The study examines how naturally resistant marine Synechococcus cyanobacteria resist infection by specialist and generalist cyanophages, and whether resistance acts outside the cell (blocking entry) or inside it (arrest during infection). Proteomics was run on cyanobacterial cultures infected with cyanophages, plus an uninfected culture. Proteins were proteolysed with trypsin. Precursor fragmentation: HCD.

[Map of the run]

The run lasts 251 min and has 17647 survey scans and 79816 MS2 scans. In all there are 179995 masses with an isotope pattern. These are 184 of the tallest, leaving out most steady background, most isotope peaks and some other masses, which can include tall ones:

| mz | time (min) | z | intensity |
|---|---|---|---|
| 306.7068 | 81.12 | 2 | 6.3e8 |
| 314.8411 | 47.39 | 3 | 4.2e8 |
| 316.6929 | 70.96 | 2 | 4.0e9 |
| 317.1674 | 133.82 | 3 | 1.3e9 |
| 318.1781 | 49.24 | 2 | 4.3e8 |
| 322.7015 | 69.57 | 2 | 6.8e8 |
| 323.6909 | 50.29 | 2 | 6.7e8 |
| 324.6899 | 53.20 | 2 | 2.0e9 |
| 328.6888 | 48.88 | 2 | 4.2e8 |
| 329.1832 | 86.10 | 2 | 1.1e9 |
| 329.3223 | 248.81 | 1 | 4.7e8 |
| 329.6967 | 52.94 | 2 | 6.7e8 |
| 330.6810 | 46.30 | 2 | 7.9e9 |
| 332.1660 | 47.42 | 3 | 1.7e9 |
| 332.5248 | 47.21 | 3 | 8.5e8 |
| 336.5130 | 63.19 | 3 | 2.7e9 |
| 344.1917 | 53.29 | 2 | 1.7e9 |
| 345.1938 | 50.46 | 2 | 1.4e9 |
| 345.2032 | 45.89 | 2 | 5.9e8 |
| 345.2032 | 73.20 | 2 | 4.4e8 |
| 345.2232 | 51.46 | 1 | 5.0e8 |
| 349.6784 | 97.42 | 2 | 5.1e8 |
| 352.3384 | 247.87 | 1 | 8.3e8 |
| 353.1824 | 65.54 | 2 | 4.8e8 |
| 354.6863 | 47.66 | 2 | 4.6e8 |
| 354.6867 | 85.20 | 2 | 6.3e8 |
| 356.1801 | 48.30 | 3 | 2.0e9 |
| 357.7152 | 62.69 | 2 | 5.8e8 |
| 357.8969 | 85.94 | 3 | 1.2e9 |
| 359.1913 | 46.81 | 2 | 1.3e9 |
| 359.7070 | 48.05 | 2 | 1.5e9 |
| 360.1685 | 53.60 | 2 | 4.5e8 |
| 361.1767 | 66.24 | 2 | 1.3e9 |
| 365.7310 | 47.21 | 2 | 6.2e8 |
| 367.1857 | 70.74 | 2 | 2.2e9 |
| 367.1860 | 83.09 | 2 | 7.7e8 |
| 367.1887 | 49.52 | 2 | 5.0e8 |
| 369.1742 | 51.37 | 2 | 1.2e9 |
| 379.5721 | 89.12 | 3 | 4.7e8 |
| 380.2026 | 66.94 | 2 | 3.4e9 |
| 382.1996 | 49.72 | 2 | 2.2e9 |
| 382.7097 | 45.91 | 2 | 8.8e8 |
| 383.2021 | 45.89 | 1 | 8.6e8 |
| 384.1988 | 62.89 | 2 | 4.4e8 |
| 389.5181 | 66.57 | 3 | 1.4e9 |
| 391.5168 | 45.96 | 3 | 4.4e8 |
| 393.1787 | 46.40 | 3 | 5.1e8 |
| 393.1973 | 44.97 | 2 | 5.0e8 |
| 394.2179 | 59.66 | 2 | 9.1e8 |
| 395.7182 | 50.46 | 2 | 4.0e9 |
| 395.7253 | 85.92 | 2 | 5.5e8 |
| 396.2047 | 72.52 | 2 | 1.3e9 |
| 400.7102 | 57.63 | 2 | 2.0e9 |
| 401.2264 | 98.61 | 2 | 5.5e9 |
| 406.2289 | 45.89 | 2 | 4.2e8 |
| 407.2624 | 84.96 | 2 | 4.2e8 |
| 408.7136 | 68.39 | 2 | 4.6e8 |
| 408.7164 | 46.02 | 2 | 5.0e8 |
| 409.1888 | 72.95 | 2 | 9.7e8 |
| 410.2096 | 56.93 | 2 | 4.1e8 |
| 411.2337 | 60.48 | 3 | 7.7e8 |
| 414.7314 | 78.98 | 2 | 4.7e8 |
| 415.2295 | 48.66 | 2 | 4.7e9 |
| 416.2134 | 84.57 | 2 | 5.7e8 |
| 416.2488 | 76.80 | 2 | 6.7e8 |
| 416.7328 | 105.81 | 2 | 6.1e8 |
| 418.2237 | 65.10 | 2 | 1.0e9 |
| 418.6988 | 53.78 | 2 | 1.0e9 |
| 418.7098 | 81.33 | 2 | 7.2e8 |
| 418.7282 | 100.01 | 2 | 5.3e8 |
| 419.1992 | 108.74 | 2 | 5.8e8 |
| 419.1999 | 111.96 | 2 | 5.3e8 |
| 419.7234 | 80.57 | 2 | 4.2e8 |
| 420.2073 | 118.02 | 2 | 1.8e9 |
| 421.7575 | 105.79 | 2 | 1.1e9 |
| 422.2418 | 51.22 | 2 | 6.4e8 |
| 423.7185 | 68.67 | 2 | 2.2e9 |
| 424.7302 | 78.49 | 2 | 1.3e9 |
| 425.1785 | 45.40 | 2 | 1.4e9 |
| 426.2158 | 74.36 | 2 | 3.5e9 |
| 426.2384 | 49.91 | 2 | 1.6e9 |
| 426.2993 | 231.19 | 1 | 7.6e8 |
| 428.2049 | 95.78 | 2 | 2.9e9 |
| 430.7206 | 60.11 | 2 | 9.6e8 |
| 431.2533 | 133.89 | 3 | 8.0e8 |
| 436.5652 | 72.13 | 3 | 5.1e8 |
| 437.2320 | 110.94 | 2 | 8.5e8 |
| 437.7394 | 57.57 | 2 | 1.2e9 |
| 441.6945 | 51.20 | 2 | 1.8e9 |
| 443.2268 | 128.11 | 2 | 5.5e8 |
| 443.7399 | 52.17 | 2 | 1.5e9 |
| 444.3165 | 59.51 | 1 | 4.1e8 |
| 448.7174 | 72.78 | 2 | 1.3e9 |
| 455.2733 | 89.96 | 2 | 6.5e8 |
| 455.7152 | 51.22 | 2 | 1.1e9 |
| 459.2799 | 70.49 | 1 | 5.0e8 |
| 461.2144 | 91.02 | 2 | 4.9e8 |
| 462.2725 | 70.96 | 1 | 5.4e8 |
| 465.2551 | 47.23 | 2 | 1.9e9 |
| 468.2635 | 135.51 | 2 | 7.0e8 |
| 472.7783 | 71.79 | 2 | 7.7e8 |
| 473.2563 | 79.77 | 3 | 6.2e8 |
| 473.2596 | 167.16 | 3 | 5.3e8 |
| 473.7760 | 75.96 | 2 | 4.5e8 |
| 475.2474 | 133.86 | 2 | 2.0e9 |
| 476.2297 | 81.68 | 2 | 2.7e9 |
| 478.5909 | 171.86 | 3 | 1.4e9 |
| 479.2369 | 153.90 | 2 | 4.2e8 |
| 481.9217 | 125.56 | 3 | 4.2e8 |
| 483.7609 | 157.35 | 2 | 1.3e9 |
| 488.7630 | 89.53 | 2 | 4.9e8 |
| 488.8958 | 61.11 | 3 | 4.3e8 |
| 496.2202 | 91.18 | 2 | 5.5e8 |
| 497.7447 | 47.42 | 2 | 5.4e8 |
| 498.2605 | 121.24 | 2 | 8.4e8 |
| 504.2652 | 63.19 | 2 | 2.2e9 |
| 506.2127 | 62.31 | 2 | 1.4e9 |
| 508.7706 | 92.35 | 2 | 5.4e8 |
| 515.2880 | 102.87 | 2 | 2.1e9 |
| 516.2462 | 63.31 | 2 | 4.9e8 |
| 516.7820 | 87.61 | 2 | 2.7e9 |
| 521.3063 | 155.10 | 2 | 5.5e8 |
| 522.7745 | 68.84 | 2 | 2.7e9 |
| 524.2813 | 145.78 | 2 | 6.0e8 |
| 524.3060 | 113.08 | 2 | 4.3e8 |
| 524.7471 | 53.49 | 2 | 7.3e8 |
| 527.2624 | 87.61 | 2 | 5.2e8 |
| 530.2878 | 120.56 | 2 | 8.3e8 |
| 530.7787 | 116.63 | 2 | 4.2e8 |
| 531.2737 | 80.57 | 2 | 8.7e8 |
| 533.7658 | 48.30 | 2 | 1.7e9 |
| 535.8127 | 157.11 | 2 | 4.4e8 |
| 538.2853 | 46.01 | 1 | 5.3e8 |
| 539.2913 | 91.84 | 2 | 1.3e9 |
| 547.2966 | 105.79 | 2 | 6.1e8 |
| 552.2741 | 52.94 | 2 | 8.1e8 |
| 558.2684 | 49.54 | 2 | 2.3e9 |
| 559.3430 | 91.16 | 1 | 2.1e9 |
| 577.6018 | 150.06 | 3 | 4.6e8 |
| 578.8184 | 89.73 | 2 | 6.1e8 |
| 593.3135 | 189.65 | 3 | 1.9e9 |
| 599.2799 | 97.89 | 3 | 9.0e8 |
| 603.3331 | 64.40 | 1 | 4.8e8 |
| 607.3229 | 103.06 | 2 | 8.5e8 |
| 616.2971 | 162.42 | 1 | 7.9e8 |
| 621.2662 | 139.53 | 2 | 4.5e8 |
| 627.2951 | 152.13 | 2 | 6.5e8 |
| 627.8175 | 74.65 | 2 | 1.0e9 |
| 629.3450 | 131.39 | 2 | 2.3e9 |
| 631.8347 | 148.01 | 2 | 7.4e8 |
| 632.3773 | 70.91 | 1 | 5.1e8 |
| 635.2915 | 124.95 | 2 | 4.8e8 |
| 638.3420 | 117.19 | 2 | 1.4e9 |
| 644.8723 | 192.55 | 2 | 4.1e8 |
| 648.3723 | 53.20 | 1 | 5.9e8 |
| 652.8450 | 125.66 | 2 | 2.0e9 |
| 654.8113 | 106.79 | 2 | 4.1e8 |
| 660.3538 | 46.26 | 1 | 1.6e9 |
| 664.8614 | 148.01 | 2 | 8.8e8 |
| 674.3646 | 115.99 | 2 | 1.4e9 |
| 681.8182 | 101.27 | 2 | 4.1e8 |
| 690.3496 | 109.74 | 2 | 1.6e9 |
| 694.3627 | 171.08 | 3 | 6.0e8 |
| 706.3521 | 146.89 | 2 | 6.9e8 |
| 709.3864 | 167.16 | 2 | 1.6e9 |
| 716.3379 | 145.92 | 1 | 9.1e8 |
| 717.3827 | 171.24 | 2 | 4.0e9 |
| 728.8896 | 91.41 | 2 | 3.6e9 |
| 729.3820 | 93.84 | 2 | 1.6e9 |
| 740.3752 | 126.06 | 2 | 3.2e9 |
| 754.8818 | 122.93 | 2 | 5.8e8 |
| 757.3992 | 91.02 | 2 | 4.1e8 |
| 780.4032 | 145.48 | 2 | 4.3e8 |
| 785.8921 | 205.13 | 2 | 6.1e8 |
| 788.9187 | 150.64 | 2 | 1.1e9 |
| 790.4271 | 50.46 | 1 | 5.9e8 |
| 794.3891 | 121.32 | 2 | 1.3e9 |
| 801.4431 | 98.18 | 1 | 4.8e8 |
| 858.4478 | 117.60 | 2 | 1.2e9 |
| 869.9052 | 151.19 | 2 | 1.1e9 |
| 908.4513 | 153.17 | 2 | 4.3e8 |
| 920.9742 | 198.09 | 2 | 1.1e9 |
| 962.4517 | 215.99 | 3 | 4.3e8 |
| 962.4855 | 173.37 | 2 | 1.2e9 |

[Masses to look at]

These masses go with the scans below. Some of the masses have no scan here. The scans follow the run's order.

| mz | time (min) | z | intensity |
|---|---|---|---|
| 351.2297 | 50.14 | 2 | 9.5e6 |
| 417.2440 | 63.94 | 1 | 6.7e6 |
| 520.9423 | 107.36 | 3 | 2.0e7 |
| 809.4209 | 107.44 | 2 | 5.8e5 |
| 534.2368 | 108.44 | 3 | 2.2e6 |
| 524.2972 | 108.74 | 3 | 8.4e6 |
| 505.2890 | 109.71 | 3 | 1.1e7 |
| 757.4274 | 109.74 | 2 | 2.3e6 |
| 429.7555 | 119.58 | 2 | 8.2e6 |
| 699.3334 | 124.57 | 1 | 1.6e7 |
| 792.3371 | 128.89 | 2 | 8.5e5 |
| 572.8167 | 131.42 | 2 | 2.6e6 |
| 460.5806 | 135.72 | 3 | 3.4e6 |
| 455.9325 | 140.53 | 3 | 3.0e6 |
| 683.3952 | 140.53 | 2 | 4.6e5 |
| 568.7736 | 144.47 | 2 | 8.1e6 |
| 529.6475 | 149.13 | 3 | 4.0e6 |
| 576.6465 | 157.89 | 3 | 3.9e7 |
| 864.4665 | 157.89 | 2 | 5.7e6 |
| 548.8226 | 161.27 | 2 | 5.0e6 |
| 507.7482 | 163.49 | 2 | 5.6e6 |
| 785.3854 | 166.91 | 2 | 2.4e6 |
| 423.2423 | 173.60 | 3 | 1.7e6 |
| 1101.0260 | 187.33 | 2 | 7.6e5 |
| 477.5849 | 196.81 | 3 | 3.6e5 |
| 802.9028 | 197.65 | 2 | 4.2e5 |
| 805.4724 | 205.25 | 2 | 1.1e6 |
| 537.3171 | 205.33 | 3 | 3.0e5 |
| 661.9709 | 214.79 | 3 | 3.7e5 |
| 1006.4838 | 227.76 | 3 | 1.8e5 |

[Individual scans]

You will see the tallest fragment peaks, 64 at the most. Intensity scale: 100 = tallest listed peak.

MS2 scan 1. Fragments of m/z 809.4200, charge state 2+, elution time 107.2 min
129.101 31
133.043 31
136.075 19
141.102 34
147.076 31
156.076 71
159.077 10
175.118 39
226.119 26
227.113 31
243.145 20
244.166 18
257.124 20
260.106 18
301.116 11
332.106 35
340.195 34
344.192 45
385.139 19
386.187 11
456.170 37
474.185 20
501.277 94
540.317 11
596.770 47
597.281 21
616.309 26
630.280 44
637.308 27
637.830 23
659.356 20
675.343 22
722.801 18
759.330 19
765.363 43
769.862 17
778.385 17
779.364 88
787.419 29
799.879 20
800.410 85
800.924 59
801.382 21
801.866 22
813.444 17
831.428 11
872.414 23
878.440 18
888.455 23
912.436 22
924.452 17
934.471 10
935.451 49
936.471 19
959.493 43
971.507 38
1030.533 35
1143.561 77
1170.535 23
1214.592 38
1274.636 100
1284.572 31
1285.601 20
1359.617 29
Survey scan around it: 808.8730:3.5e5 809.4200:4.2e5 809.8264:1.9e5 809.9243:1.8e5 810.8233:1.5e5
Putative IDs: unknown

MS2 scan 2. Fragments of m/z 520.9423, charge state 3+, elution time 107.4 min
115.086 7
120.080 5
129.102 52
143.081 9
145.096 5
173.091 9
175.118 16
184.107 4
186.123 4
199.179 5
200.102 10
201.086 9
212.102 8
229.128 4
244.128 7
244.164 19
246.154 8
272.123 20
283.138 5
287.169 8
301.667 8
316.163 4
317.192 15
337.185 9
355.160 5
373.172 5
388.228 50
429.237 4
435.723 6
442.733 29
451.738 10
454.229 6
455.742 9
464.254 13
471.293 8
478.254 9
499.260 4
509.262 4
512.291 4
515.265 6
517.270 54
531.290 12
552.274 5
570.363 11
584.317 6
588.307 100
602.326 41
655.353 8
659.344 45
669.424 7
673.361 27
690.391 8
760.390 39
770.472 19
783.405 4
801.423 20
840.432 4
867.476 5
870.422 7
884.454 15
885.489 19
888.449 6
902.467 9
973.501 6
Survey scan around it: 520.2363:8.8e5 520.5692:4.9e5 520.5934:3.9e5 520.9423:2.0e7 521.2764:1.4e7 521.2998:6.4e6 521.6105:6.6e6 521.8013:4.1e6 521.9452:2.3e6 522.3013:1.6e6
Putative IDs:
1. KGTPFAAQTAAEAAAR, probability 99%
What each peak is: 175.118: y1 +R | 246.154: y2 +A | 317.192: y3 +A | 388.228: y4 +A | 517.270: y5 +E | 588.307: y6 +A | 659.344: y7 +A | 760.390: y8 +T | 888.449: y9 +Q | 186.123: b2 +KG | 287.169: b3 +T | 531.290: b5 +PF | 602.326: b6 +A | 301.667: b6++ | 673.361: b7 +A | 337.185: b7++ | 801.423: b8 +Q | 902.467: b9 +T | 451.738: b9++ | 973.501: b10 +A | 229.128: y2-NH3 | 499.260: y5-H2O | 435.723: y9-H2O++ | 584.317: b6-H2O | 655.353: b7-H2O | 783.405: b8-H2O | 884.454: b9-H2O | 442.733: b9-H2O++ | 478.254: b10-H2O++ | 515.265: precursor-NH3+++ | 115.086: AA-CO internal | 143.081: AA internal | 145.096: TA-CO internal | 173.091: TA internal | 200.102: AQ internal | 201.086: AE internal | 244.128: TAA internal | 272.123: AAE internal | 316.163: PFA internal | 373.172: TAAE internal | 120.080: Imm-F

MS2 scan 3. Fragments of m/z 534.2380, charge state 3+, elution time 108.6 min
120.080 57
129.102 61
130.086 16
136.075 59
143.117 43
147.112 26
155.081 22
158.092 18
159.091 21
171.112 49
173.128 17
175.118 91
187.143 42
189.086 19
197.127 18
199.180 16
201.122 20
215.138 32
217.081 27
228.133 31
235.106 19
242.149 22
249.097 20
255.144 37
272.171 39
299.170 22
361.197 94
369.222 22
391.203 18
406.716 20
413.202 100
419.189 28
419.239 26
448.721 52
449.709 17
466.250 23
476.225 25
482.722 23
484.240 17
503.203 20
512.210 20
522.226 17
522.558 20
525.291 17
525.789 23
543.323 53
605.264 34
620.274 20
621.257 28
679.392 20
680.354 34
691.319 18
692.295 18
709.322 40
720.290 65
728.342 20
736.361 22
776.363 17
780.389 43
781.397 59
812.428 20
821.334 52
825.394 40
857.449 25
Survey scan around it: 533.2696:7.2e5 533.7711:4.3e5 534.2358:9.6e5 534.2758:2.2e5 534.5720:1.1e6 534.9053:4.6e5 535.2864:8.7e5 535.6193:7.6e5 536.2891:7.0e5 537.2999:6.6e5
Putative IDs:
1. QHGISDAATDEDWR, probability 99%
What each peak is: 175.118: y1 +R | 361.197: y2 +W | 476.225: y3 +D | 605.264: y4 +E | 720.290: y5 +D | 821.334: y6 +T | 709.322: b7 | 158.092: y1-NH3 | 249.097: b2-NH3 | 620.274: b6-H2O | 621.257: b6-NH3 | 691.319: b7-H2O | 692.295: b7-NH3 | 159.091: Imm-W

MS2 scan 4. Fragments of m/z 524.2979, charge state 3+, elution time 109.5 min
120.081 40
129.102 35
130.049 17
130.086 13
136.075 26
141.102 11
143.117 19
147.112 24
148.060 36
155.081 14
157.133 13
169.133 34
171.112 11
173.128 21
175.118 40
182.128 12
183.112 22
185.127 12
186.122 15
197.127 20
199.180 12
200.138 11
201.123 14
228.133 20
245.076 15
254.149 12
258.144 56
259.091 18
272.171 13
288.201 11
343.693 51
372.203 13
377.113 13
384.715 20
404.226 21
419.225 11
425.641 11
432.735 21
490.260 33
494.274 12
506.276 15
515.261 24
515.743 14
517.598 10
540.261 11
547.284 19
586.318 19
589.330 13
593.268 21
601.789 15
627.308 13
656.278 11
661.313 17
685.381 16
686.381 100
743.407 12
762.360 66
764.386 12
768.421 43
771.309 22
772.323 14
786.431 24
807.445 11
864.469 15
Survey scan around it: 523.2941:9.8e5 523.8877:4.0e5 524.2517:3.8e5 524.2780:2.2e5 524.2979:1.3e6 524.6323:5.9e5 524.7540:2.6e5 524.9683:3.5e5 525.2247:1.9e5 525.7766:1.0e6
Putative IDs:
1. K[Carbamidomethyl]SLEAVTVPVAGGASK, probability 65%
2. [Carbamidomethyl]-KSLEAVTVPVAGGASK, probability 15%
3. KSLE[Carbamidomethyl]AVTVPVAGGASK, probability 5%
4. something else, probability 15%
What each peak is, taking the likeliest candidate: 147.112: y1 +K | 419.225: y5 | 490.260: y6 +A | 589.330: y7 +V | 686.381: y8 +P | 343.693: y8++ | 258.144: b4++ | 586.318: b5 +A | 685.381: b6 +V | 786.431: b7 +T | 129.102: y1-H2O | 130.086: y1-NH3 | 768.421: b7-H2O | 384.715: b7-H2O++ | 228.133: VAG internal

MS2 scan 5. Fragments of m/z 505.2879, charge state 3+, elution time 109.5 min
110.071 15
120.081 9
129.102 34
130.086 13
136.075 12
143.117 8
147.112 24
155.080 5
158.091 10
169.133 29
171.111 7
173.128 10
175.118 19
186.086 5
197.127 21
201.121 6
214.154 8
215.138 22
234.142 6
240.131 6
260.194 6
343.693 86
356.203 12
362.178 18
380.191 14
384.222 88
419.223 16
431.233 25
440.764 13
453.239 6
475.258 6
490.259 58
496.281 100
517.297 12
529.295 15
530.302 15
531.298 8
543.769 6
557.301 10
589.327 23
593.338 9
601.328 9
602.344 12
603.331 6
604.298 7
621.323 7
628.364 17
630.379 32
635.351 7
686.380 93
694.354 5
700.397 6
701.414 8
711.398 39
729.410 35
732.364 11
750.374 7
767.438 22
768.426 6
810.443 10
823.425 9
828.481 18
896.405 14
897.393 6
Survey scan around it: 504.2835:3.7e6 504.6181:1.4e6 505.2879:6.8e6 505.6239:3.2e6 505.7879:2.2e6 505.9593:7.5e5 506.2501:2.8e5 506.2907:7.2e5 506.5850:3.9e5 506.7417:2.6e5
Putative IDs:
1. KSLEAVTVPVAGGASK, probability 99%
What each peak is: 147.112: y1 +K | 234.142: y2 +S | 419.223: y5 +GGA | 490.259: y6 +A | 589.327: y7 +V | 686.380: y8 +P | 343.693: y8++ | 529.295: b5 | 628.364: b6 +V | 729.410: b7 +T | 828.481: b8 +V | 129.102: y1-H2O | 130.086: y1-NH3 | 767.438: y9-H2O | 768.426: y9-NH3 | 384.222: y9-H2O++ | 711.398: b7-H2O | 356.203: b7-H2O++ | 701.414: a7 | 143.117: AV-CO internal | 169.133: VP-CO internal | 171.111: AV internal | 173.128: SL-CO internal | 186.086: AGG internal | 197.127: VP internal | 201.121: SL internal

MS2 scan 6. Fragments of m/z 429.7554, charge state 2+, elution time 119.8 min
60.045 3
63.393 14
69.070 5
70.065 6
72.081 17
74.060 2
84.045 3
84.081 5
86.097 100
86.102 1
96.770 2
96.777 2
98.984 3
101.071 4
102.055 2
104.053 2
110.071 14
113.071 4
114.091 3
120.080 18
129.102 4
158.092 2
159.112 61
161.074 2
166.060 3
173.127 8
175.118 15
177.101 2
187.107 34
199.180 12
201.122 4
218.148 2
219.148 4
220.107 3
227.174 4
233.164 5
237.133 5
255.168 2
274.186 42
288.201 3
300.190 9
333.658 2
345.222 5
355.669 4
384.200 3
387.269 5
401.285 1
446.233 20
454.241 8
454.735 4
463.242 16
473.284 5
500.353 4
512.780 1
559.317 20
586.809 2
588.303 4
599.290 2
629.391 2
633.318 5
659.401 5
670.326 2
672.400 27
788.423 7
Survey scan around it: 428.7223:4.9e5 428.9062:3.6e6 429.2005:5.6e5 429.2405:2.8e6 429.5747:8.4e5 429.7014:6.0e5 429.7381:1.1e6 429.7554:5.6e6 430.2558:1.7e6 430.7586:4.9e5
Putative IDs:
1. SVLLGDVR, probability 95%
What each peak is: 175.118: y1 +R | 274.186: y2 +V | 446.233: y4 +GD | 559.317: y5 +L | 672.400: y6 +L | 187.107: b2 +SV | 300.190: b3 +L | 158.092: y1-NH3 | 60.045: a1 | 159.112: a2 | 199.180: LL-CO internal | 227.174: LL internal | 72.081: Imm-V | 86.097: Imm-L/I

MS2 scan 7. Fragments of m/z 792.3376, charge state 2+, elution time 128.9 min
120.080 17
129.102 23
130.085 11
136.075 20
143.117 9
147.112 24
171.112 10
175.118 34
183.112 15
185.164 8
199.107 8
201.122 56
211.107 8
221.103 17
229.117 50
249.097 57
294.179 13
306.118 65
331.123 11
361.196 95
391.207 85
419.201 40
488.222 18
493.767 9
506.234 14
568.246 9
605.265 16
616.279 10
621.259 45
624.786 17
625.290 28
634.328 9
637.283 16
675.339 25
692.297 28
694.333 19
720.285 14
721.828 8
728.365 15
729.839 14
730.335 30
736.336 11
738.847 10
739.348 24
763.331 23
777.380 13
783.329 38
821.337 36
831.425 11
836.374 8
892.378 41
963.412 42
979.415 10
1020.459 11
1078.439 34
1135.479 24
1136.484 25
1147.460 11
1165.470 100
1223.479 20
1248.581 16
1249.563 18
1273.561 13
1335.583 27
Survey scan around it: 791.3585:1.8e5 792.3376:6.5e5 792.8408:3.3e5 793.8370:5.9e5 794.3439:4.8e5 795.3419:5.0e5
Relative to scan 3, this peptide measures about 17.03 Da lighter. Shared peaks include scan 3's y1, y2, y4, y5 and y6. Shifted by that mass: scan 3's b7 to 692.297.
Putative IDs:
1. [Gln->pyro-Glu]-QHGISDAATDEDWR, probability 99%
What each peak is: 175.118: y1 +R | 361.196: y2 +W | 605.265: y4 +ED | 720.285: y5 +D | 821.337: y6 +T | 892.378: y7 +A | 963.412: y8 +A | 1078.439: y9 +D | 1165.470: y10 +S | 1335.583: y12 +GI | 249.097: b2 +[Gln->pyro-Glu]-QH | 306.118: b3 +G | 419.201: b4 +I | 506.234: b5 +S | 621.259: b6 +D | 692.297: b7 +A | 763.331: b8 +A | 979.415: b10 +TD | 1223.479: b12 +ED | 1147.460: y10-H2O | 488.222: b5-H2O | 221.103: a2 | 391.207: a4 | 783.329: precursor-H2O++ | 143.117: GI-CO internal | 171.112: GI internal | 183.112: IS-H2O internal | 201.122: IS internal

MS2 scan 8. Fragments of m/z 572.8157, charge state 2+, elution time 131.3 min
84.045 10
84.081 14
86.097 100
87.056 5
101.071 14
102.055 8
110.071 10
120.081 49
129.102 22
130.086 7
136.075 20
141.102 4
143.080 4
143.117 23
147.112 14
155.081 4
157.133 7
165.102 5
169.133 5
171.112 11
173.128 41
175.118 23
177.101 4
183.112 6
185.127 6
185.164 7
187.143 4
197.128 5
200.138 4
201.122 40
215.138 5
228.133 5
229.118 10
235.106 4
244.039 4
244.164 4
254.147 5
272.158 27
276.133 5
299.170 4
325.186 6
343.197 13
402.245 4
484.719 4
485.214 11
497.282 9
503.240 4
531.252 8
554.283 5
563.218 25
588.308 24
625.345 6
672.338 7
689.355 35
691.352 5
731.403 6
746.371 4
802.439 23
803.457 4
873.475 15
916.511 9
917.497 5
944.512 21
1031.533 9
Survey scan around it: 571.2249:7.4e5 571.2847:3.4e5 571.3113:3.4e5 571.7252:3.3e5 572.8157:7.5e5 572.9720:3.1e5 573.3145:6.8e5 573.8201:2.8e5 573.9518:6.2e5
Putative IDs:
1. SLAALTGEVQR, probability 99%
What each peak is: 175.118: y1 +R | 402.245: y3 +VQ | 588.308: y5 +GE | 689.355: y6 +T | 802.439: y7 +L | 873.475: y8 +A | 944.512: y9 +A | 201.122: b2 +SL | 272.158: b3 +A | 343.197: b4 +A | 183.112: b2-H2O | 254.147: b3-H2O | 325.186: b4-H2O | 173.128: a2 | 244.164: a3 | 143.080: AA internal | 157.133: LA-CO internal | 185.127: LA internal | 187.143: LT-CO internal | 197.128: LT-H2O internal | 200.138: VQ-CO internal | 215.138: LT internal | 228.133: VQ internal | 229.118: EV internal | 84.045: Imm-E-H2O | 86.097: Imm-L/I | 101.071: Imm-Q | 102.055: Imm-E

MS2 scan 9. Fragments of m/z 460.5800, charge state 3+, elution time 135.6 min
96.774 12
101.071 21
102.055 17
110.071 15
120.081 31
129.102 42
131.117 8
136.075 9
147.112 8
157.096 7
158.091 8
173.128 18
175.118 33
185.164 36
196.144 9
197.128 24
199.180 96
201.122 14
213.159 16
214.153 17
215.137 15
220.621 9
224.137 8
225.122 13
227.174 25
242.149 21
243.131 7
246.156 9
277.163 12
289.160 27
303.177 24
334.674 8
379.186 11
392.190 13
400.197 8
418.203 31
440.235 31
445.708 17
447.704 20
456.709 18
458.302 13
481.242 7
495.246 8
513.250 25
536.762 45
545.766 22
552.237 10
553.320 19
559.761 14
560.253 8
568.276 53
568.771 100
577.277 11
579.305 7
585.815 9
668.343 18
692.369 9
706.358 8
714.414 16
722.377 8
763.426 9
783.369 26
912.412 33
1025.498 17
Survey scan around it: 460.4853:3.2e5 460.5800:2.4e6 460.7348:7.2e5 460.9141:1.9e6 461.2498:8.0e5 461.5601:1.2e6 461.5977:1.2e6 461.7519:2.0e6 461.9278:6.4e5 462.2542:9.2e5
Putative IDs:
1. LLQLEDDLHQR, probability 99%
What each peak is: 175.118: y1 +R | 303.177: y2 +Q | 440.235: y3 +H | 220.621: y3++ | 553.320: y4 +L | 277.163: y4++ | 668.343: y5 +D | 334.674: y5++ | 783.369: y6 +D | 392.190: y6++ | 912.412: y7 +E | 456.709: y7++ | 1025.498: y8 +L | 513.250: y8++ | 577.277: y9++ +Q | 227.174: b2 +LL | 158.091: y1-NH3 | 447.704: y7-H2O++ | 568.276: y9-H2O++ | 568.771: y9-NH3++ | 199.180: a2 | 214.153: LQ-CO internal | 215.137: LE-CO internal | 225.122: LE-H2O internal | 242.149: LQ internal | 243.131: LE internal | 101.071: Imm-Q | 102.055: Imm-E | 110.071: Imm-H

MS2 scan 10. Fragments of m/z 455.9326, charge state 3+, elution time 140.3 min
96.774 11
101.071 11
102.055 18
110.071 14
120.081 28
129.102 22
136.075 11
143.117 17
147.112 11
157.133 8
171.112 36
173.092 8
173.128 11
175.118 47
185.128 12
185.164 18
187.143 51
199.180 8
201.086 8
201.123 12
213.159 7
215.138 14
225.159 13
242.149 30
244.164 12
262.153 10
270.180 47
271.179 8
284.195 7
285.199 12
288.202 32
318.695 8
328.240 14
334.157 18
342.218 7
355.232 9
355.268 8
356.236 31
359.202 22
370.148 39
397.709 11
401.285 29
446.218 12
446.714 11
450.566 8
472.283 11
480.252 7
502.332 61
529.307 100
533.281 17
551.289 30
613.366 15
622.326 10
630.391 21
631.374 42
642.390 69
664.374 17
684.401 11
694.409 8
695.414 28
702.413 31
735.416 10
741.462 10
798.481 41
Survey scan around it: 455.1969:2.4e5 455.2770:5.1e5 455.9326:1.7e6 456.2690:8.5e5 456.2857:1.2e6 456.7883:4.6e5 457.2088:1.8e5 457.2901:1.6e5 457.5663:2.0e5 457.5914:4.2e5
Putative IDs:
1. IQHTALAETLLR, probability 99%
What each peak is: 175.118: y1 +R | 288.202: y2 +L | 401.285: y3 +L | 502.332: y4 +T | 631.374: y5 +E | 702.413: y6 +A | 242.149: b2 +IQ | 480.252: b4 +HT | 551.289: b5 +A | 664.374: b6 +L | 735.416: b7 +A | 613.366: y5-H2O | 684.401: y6-H2O | 533.281: b5-H2O | 359.202: b7-H2O++ | 101.071: Imm-Q | 102.055: Imm-E | 110.071: Imm-H

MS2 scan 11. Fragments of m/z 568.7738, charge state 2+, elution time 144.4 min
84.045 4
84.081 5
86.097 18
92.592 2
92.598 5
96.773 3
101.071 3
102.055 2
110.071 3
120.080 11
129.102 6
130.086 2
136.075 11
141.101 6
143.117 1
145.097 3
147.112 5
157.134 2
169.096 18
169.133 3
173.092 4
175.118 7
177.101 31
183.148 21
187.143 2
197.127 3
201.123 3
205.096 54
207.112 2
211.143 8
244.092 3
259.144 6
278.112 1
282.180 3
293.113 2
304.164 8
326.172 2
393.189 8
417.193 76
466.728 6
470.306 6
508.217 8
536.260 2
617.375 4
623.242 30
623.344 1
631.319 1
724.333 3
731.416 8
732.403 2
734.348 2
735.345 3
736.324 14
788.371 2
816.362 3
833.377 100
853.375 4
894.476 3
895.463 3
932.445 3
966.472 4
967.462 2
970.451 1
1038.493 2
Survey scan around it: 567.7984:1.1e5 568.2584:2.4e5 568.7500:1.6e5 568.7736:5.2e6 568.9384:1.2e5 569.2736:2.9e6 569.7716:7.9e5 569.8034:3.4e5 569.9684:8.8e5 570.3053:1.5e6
Putative IDs:
1. GFVPIDDSMR, probability 99%
What each peak is: 175.118: y1 +R | 393.189: y3 +SM | 508.217: y4 +D | 623.242: y5 +D | 736.324: y6 +I | 833.377: y7 +P | 417.193: y7++ | 932.445: y8 +V | 466.728: y8++ | 205.096: b2 +GF | 304.164: b3 +V | 177.101: a2 | 169.133: VP-CO internal | 183.148: PI-CO internal | 197.127: VP internal | 211.143: PI internal | 326.172: PID internal | 86.097: Imm-L/I | 120.080: Imm-F

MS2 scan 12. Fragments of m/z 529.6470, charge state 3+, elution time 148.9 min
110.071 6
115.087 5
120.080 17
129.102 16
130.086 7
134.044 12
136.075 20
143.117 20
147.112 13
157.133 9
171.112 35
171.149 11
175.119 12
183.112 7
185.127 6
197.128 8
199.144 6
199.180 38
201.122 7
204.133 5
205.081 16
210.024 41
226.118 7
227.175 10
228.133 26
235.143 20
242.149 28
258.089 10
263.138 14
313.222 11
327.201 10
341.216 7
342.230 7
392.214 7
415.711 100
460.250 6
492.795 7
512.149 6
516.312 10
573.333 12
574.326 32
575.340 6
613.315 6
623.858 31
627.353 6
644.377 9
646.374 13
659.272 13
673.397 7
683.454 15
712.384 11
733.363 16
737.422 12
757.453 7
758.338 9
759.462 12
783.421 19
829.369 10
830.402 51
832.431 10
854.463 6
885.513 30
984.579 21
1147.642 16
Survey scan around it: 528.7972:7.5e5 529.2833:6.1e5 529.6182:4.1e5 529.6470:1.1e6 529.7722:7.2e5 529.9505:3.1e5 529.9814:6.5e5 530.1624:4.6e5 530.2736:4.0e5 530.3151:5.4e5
Putative IDs:
1. LGAVVYVSDIRPAVK, probability 99%
What each peak is: 147.112: y1 +K | 683.454: y6 | 342.230: y6++ | 885.513: y8 +SD | 984.579: y9 +V | 492.795: y9++ | 1147.642: y10 +Y | 574.326: y10++ | 623.858: y11++ +V | 673.397: y12++ +V | 737.422: y14++ +GA | 171.112: b2 +LG | 242.149: b3 +A | 341.216: b4 +V | 129.102: y1-H2O | 130.086: y1-NH3 | 143.117: a2 | 313.222: a4 | 228.133: GAV internal | 327.201: GAVV internal | 136.075: Imm-Y

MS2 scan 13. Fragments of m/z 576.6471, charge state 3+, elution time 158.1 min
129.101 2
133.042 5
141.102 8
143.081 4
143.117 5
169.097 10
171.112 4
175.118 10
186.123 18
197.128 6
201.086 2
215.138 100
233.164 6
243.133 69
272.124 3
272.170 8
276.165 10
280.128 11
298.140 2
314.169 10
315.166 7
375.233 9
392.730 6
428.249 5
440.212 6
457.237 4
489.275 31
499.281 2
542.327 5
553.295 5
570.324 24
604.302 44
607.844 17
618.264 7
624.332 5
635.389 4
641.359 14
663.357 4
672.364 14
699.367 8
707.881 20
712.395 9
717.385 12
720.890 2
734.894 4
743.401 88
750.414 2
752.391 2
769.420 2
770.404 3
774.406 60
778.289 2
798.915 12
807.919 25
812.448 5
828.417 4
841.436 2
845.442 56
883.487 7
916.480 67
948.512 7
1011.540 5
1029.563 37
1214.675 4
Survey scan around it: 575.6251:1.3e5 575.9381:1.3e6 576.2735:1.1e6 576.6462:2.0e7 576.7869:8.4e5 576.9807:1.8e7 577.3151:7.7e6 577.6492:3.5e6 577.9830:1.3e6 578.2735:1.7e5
Putative IDs:
1. LEAAEK[Carbamidomethyl]LAAGLDNVTR, probability 90%
What each peak is: 175.118: y1 +R | 276.165: y2 +T | 375.233: y3 +V | 489.275: y4 +N | 604.302: y5 +D | 717.385: y6 +L | 774.406: y7 +G | 845.442: y8 +A | 916.480: y9 +A | 1029.563: y10 +L | 1214.675: y11 +K[Carbamidomethyl] | 607.844: y11++ | 672.364: y12++ +E | 707.881: y13++ +A | 743.401: y14++ +A | 807.919: y15++ +E | 243.133: b2 +LE | 314.169: b3 +A | 699.367: b6 +AEK[Carbamidomethyl] | 812.448: b7 +L | 883.487: b8 +A | 1011.540: b10 +AG | 828.417: y8-NH3 | 663.357: y12-H2O++ | 734.894: y14-NH3++ | 798.915: y15-H2O++ | 215.138: a2 | 143.081: AA internal | 143.117: GL-CO internal | 171.112: GL internal | 201.086: EA internal | 272.124: EAA internal | 315.166: EK[Carbamidomethyl] internal | 428.249: EK[Carbamidomethyl]L internal | 457.237: AAEK[Carbamidomethyl] internal | 499.281: AEK[Carbamidomethyl]L internal

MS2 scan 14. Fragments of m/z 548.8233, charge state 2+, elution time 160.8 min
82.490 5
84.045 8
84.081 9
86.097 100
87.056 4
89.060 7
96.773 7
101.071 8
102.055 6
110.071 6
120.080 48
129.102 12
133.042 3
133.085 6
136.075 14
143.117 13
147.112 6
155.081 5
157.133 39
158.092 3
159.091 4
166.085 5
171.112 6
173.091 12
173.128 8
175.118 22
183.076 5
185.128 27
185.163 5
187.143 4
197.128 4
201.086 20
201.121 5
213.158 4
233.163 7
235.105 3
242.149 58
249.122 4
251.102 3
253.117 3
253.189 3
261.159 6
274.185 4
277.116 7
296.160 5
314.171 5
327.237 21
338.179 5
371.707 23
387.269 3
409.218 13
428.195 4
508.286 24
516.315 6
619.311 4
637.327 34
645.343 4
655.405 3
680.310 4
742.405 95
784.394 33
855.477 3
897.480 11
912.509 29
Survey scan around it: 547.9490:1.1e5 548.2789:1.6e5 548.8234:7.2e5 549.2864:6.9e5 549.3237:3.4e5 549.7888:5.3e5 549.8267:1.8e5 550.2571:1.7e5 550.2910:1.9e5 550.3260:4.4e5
Putative IDs:
1. ALGLPEEIVR, probability 99%
What each peak is: 175.118: y1 +R | 274.185: y2 +V | 387.269: y3 +I | 516.315: y4 +E | 742.405: y6 +PE | 371.707: y6++ | 912.509: y8 +GL | 185.128: b2 +AL | 242.149: b3 +G | 158.092: y1-NH3 | 314.171: y5-H2O++ | 157.133: a2 | 143.117: LG-CO internal | 171.112: LG internal | 185.163: IV-CO internal | 213.158: IV internal | 84.045: Imm-E-H2O | 86.097: Imm-L/I | 102.055: Imm-E

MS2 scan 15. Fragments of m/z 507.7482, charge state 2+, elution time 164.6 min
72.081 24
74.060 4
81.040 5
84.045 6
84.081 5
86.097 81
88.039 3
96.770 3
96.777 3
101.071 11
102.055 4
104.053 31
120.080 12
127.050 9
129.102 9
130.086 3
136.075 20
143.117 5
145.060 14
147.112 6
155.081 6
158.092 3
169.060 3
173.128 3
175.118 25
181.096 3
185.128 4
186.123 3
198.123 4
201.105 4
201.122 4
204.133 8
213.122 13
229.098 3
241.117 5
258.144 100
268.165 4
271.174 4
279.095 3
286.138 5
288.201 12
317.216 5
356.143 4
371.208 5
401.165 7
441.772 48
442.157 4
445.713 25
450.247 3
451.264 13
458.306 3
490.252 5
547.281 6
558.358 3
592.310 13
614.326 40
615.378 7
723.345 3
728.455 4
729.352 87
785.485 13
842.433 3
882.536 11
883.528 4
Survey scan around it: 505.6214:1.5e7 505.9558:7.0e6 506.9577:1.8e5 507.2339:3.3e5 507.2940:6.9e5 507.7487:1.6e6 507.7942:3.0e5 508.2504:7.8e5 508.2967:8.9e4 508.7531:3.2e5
Putative IDs: none found

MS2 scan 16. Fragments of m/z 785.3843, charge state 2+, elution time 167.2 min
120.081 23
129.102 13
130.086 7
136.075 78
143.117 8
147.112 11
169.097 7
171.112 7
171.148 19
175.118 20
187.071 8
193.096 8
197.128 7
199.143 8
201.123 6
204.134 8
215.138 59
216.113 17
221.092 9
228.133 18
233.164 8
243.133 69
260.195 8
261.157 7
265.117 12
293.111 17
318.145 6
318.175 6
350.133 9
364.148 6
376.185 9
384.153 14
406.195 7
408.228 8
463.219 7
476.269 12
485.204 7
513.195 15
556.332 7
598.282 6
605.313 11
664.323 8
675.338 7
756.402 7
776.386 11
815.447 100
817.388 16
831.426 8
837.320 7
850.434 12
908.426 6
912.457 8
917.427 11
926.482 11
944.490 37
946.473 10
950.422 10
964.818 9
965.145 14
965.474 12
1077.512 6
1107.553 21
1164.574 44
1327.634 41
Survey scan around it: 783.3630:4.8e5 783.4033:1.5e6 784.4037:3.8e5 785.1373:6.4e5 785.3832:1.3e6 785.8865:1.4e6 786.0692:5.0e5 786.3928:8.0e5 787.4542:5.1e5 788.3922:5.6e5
Putative IDs:
1. LEYGYEPIESELK, probability 99%
What each peak is: 147.112: y1 +K | 260.195: y2 +L | 476.269: y4 +SE | 605.313: y5 +E | 815.447: y7 +PI | 408.228: y7++ | 944.490: y8 +E | 1107.553: y9 +Y | 1164.574: y10 +G | 1327.634: y11 +Y | 664.323: y11++ | 243.133: b2 +LE | 406.195: b3 +Y | 463.219: b4 +G | 129.102: y1-H2O | 130.086: y1-NH3 | 926.482: y8-H2O | 215.138: a2 | 776.386: precursor-H2O++ | 193.096: YG-CO internal | 221.092: YG internal | 265.117: EY-CO internal | 293.111: EY internal | 350.133: EYG internal | 384.153: YGY internal | 513.195: EYGY internal | 136.075: Imm-Y

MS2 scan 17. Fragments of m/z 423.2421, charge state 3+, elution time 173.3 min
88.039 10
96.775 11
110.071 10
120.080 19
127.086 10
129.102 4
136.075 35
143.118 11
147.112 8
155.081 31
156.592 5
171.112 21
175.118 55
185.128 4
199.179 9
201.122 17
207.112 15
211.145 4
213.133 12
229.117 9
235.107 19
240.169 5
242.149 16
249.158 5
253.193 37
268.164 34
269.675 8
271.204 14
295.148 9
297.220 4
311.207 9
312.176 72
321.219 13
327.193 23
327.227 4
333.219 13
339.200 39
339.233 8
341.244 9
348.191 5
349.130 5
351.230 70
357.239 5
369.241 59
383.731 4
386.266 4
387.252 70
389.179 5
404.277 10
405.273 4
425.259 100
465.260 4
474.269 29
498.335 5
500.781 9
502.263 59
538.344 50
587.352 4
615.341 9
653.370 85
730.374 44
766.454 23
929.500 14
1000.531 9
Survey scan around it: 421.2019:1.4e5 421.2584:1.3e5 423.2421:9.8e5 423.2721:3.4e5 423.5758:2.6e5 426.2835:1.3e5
Putative IDs:
1. PGLAYLDIIHR, probability 99%
What each peak is: 175.118: y1 +R | 312.176: y2 +H | 156.592: y2++ | 425.259: y3 +I | 213.133: y3++ | 538.344: y4 +I | 269.675: y4++ | 653.370: y5 +D | 766.454: y6 +L | 383.731: y6++ | 465.260: y7++ +Y | 500.781: y8++ +A | 155.081: b2 +PG | 268.164: b3 +L | 339.200: b4 +A | 502.263: b5 +Y | 615.341: b6 +L | 730.374: b7 +D | 295.148: y2-NH3 | 127.086: a2 | 240.169: a3 | 311.207: a4 | 474.269: a5 | 587.352: a6 | 143.118: GL-CO internal | 171.112: GL internal | 185.128: LA internal | 201.122: LD-CO internal | 207.112: AY-CO internal | 229.117: LD internal | 235.107: AY internal | 242.149: GLA internal | 348.191: LAY internal | 88.039: Imm-D | 110.071: Imm-H | 136.075: Imm-Y

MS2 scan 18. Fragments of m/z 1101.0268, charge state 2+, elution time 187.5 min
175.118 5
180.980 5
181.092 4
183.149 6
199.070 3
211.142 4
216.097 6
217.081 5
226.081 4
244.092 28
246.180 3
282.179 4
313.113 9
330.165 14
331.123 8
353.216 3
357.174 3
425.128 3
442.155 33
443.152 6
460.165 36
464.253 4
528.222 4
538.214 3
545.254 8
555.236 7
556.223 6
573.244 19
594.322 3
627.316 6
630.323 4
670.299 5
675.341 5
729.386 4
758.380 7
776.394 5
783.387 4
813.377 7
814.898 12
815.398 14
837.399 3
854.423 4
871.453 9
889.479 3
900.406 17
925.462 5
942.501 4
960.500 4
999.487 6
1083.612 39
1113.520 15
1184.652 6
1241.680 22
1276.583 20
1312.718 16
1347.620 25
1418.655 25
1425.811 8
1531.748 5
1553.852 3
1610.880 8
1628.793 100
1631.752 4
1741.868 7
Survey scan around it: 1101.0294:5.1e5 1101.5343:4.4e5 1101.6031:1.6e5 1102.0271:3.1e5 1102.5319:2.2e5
Putative IDs:
1. NESELPIAAYNVSGEYSMVK, probability 99%
What each peak is: 246.180: y2 +VK | 464.253: y4 +SM | 627.316: y5 +Y | 813.377: y7 +GE | 900.406: y8 +S | 999.487: y9 +V | 1113.520: y10 +N | 1276.583: y11 +Y | 1347.620: y12 +A | 1418.655: y13 +A | 1531.748: y14 +I | 1628.793: y15 +P | 814.898: y15++ | 1741.868: y16 +L | 871.453: y16++ | 244.092: b2 +NE | 331.123: b3 +S | 460.165: b4 +E | 573.244: b5 +L | 670.299: b6 +P | 783.387: b7 +I | 854.423: b8 +A | 925.462: b9 +A | 226.081: b2-H2O | 313.113: b3-H2O | 442.155: b4-H2O | 555.236: b5-H2O | 556.223: b5-NH3 | 837.399: b8-NH3 | 216.097: a2 | 545.254: a5 | 183.149: LP-CO internal | 199.070: ES-H2O internal | 211.142: LP internal | 217.081: ES internal | 282.179: PIA internal | 330.165: SEL internal | 353.216: PIAA internal | 630.323: PIAAYN internal | 815.398: y15++ isotope

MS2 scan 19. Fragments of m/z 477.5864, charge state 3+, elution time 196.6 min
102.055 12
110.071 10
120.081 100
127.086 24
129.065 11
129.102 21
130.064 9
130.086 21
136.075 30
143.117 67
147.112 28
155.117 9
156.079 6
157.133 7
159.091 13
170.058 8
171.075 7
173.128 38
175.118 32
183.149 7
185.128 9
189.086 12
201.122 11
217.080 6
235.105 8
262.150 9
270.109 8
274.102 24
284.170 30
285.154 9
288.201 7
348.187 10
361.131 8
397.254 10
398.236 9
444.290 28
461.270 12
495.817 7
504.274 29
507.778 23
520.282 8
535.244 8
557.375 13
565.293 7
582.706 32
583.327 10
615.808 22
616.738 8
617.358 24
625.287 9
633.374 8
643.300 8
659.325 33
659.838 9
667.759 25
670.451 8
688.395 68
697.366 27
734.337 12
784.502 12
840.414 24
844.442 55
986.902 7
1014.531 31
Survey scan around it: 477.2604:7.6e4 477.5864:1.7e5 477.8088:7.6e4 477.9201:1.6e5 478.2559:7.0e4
Putative IDs:
1. LSSEGLFNWLHK, probability 99%
What each peak is: 147.112: y1 +K | 284.170: y2 +H | 397.254: y3 +L | 583.327: y4 +W | 697.366: y5 +N | 844.442: y6 +F | 507.778: y8++ +GL | 615.808: y10++ +SE | 659.325: y11++ +S | 201.122: b2 +LS | 129.102: y1-H2O | 130.086: y1-NH3 | 173.128: a2 | 274.102: SEG internal | 361.131: SSEG internal | 102.055: Imm-E | 110.071: Imm-H | 120.081: Imm-F | 159.091: Imm-W

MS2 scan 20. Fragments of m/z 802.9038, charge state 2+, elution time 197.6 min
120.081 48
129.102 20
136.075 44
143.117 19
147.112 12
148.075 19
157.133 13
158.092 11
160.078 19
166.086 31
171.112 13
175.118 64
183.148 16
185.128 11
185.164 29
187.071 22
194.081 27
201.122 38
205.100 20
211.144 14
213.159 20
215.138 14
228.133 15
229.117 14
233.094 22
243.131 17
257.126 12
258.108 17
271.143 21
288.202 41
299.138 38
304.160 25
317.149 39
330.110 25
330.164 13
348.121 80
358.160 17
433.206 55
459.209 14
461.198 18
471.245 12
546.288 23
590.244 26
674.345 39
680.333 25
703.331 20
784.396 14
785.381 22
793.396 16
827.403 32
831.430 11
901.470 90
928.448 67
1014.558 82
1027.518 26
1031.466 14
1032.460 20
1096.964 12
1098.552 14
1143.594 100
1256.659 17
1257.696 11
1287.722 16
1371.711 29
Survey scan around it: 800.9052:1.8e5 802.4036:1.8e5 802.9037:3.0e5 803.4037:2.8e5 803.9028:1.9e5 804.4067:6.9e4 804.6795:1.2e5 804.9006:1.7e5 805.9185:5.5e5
Putative IDs:
1. MTDIELVQQLEER picked at isotope +1, probability 99%
What each peak is: 175.118: y1 +R | 304.160: y2 +E | 433.206: y3 +E | 546.288: y4 +L | 674.345: y5 +Q | 901.470: y7 +VQ | 1014.558: y8 +L | 1143.594: y9 +E | 1371.711: y11 +DI | 233.094: b2 +MT | 348.121: b3 +D | 590.244: b5 +IE | 703.331: b6 +L | 158.092: y1-NH3 | 785.381: y6-NH3 | 330.110: b3-H2O | 784.396: b7-H2O | 205.100: a2 | 793.396: precursor-H2O++ | 185.164: LV-CO internal | 201.122: DI-CO internal | 213.159: LV internal | 215.138: IE-CO internal | 228.133: VQ internal | 229.117: DI internal | 243.131: IE internal | 257.126: QQ internal | 330.164: TDI internal | 358.160: DIE internal | 459.209: TDIE internal | 471.245: DIEL internal

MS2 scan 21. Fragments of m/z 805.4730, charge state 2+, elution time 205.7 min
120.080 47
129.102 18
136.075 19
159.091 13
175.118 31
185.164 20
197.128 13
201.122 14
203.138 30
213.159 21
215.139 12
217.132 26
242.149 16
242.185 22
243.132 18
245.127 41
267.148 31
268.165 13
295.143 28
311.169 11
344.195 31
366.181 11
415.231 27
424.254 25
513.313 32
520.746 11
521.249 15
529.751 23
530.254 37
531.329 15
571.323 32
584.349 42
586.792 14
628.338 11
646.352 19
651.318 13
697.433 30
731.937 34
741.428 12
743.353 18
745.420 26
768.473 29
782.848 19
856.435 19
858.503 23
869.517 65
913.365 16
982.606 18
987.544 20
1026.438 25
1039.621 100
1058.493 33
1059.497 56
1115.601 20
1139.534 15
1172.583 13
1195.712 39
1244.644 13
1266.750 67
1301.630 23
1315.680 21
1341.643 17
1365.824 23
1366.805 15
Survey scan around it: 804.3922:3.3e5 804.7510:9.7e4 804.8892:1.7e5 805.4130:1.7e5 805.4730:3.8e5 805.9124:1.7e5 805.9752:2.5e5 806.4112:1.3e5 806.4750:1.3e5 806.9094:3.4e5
Putative IDs:
1. FPVAK[Formyl]GLTAIAGPLAR, probability 90%
What each peak is: 175.118: y1 +R | 513.313: y5 | 584.349: y6 +A | 697.433: y7 +I | 768.473: y8 +A | 869.517: y9 +T | 982.606: y10 +L | 1039.621: y11 +G | 1195.712: y12 +K[Formyl] | 1266.750: y13 +A | 1365.824: y14 +V | 731.937: y15++ +P | 245.127: b2 +FP | 344.195: b3 +V | 415.231: b4 +A | 571.323: b5 +K[Formyl] | 628.338: b6 +G | 741.428: b7 +L | 217.132: a2 | 197.128: PV internal | 215.139: LT internal | 242.149: IAG internal | 268.165: PVA internal | 424.254: PVAK[Formyl] internal | 120.080: Imm-F

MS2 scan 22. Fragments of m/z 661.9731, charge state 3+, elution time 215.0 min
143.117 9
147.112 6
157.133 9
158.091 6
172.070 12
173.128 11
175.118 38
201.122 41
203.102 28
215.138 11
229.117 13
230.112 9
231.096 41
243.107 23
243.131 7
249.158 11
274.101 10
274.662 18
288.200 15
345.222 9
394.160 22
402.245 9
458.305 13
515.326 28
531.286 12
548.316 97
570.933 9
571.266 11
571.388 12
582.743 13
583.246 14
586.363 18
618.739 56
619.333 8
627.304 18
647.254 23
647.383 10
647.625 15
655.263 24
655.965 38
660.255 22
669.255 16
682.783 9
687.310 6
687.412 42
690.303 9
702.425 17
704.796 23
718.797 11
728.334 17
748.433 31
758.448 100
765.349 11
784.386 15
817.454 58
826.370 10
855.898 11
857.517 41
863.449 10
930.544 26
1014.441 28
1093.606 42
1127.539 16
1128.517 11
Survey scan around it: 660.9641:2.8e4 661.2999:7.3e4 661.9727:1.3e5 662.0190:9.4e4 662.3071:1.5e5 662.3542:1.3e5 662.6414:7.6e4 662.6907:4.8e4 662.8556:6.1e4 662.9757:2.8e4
Putative IDs:
1. SGEYLEVFGTDTVPYLR with a calcium ion in place of two protons (+37.947 Da) (unlocalised), probability 40%
2. something else, probability 60%
What each peak is: 175.118: y1 +R | 288.200: y2 +L | 548.316: y4 +PY | 274.662: y4++ | 647.383: y5 +V | 748.433: y6 +T | 863.449: y7 +D | 855.898: y14++ | 570.933: y14+++ | 274.101: b3 +SGE | 158.091: y1-NH3 | 531.286: y4-NH3 | 655.965: precursor-H2O+++ | 571.266: y14+++ isotope

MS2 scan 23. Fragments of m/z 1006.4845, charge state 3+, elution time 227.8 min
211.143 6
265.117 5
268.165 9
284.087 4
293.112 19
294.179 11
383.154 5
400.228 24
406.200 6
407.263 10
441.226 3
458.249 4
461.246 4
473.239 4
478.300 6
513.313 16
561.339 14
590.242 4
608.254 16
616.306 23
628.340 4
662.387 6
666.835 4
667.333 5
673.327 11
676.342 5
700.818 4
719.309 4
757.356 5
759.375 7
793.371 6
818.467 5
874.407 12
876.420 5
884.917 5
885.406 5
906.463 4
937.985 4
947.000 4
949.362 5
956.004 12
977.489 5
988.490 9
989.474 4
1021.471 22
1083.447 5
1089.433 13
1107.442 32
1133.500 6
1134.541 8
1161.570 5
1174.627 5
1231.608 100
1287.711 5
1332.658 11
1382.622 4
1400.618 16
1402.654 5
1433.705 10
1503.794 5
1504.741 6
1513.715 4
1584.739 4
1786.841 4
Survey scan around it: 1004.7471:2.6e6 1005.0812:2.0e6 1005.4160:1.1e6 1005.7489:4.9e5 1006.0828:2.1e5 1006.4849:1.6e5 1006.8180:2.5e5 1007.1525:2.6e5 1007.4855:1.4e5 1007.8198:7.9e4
Putative IDs:
1. YELSDPDEGTPPVLATTPIFDMDLPQR, probability 99%
What each peak is: 400.228: y3 +PQR | 513.313: y4 +L | 628.340: y5 +D | 759.375: y6 +M | 874.407: y7 +D | 1021.471: y8 +F | 1231.608: y10 +PI | 616.306: y10++ | 1332.658: y11 +T | 666.835: y11++ | 1433.705: y12 +T | 1504.741: y13 +A | 956.004: y17++ | 293.112: b2 +YE | 406.200: b3 +L | 608.254: b5 +SD | 1107.442: b10 | 1400.618: b13 +PPV | 1513.715: b14 +L | 1584.739: b15 +A | 1786.841: b17 +TT | 947.000: y17-H2O++ | 590.242: b5-H2O | 1089.433: b10-H2O | 265.117: a2 | 211.143: PI internal | 294.179: PPV internal | 407.263: PPVL internal | 473.239: PIFD internal | 478.300: PPVLA internal | 719.309: PIFDMD internal | 667.333: y11++ isotope

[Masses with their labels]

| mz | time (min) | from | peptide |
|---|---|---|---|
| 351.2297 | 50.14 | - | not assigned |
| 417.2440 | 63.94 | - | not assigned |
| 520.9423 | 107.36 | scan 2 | KGTPFAAQTAAEAAAR |
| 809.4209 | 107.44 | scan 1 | not assigned |
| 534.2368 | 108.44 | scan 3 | QHGISDAATDEDWR |
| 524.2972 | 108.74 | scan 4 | K[Carbamidomethyl]SLEAVTVPVAGGASK (site uncertain) |
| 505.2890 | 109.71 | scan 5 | KSLEAVTVPVAGGASK |
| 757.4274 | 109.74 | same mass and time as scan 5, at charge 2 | KSLEAVTVPVAGGASK |
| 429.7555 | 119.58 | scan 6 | SVLLGDVR |
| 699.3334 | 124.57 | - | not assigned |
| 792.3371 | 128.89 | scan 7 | [Gln->pyro-Glu]-QHGISDAATDEDWR |
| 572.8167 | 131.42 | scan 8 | SLAALTGEVQR |
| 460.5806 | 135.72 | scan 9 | LLQLEDDLHQR |
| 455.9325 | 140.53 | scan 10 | IQHTALAETLLR |
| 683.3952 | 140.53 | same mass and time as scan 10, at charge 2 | IQHTALAETLLR |
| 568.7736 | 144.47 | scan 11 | GFVPIDDSMR |
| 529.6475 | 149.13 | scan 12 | LGAVVYVSDIRPAVK |
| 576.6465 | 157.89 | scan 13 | LEAAEK[Carbamidomethyl]LAAGLDNVTR |
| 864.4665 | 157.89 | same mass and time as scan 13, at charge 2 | LEAAEK[Carbamidomethyl]LAAGLDNVTR |
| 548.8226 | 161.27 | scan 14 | ALGLPEEIVR |
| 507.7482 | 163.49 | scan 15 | not assigned |
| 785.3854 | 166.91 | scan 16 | LEYGYEPIESELK |
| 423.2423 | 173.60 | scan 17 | PGLAYLDIIHR |
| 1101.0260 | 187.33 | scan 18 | NESELPIAAYNVSGEYSMVK |
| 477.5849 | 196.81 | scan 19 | LSSEGLFNWLHK |
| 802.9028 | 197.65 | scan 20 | MTDIELVQQLEER picked at isotope +1 |
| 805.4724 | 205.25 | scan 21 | FPVAK[Formyl]GLTAIAGPLAR |
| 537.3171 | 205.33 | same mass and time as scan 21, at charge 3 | FPVAK[Formyl]GLTAIAGPLAR |
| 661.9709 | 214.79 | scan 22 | SGEYLEVFGTDTVPYLR + a calcium ion in place of two protons (+37.947 Da) (site open) (only a guess) |
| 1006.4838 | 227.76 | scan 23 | YELSDPDEGTPPVLATTPIFDMDLPQR |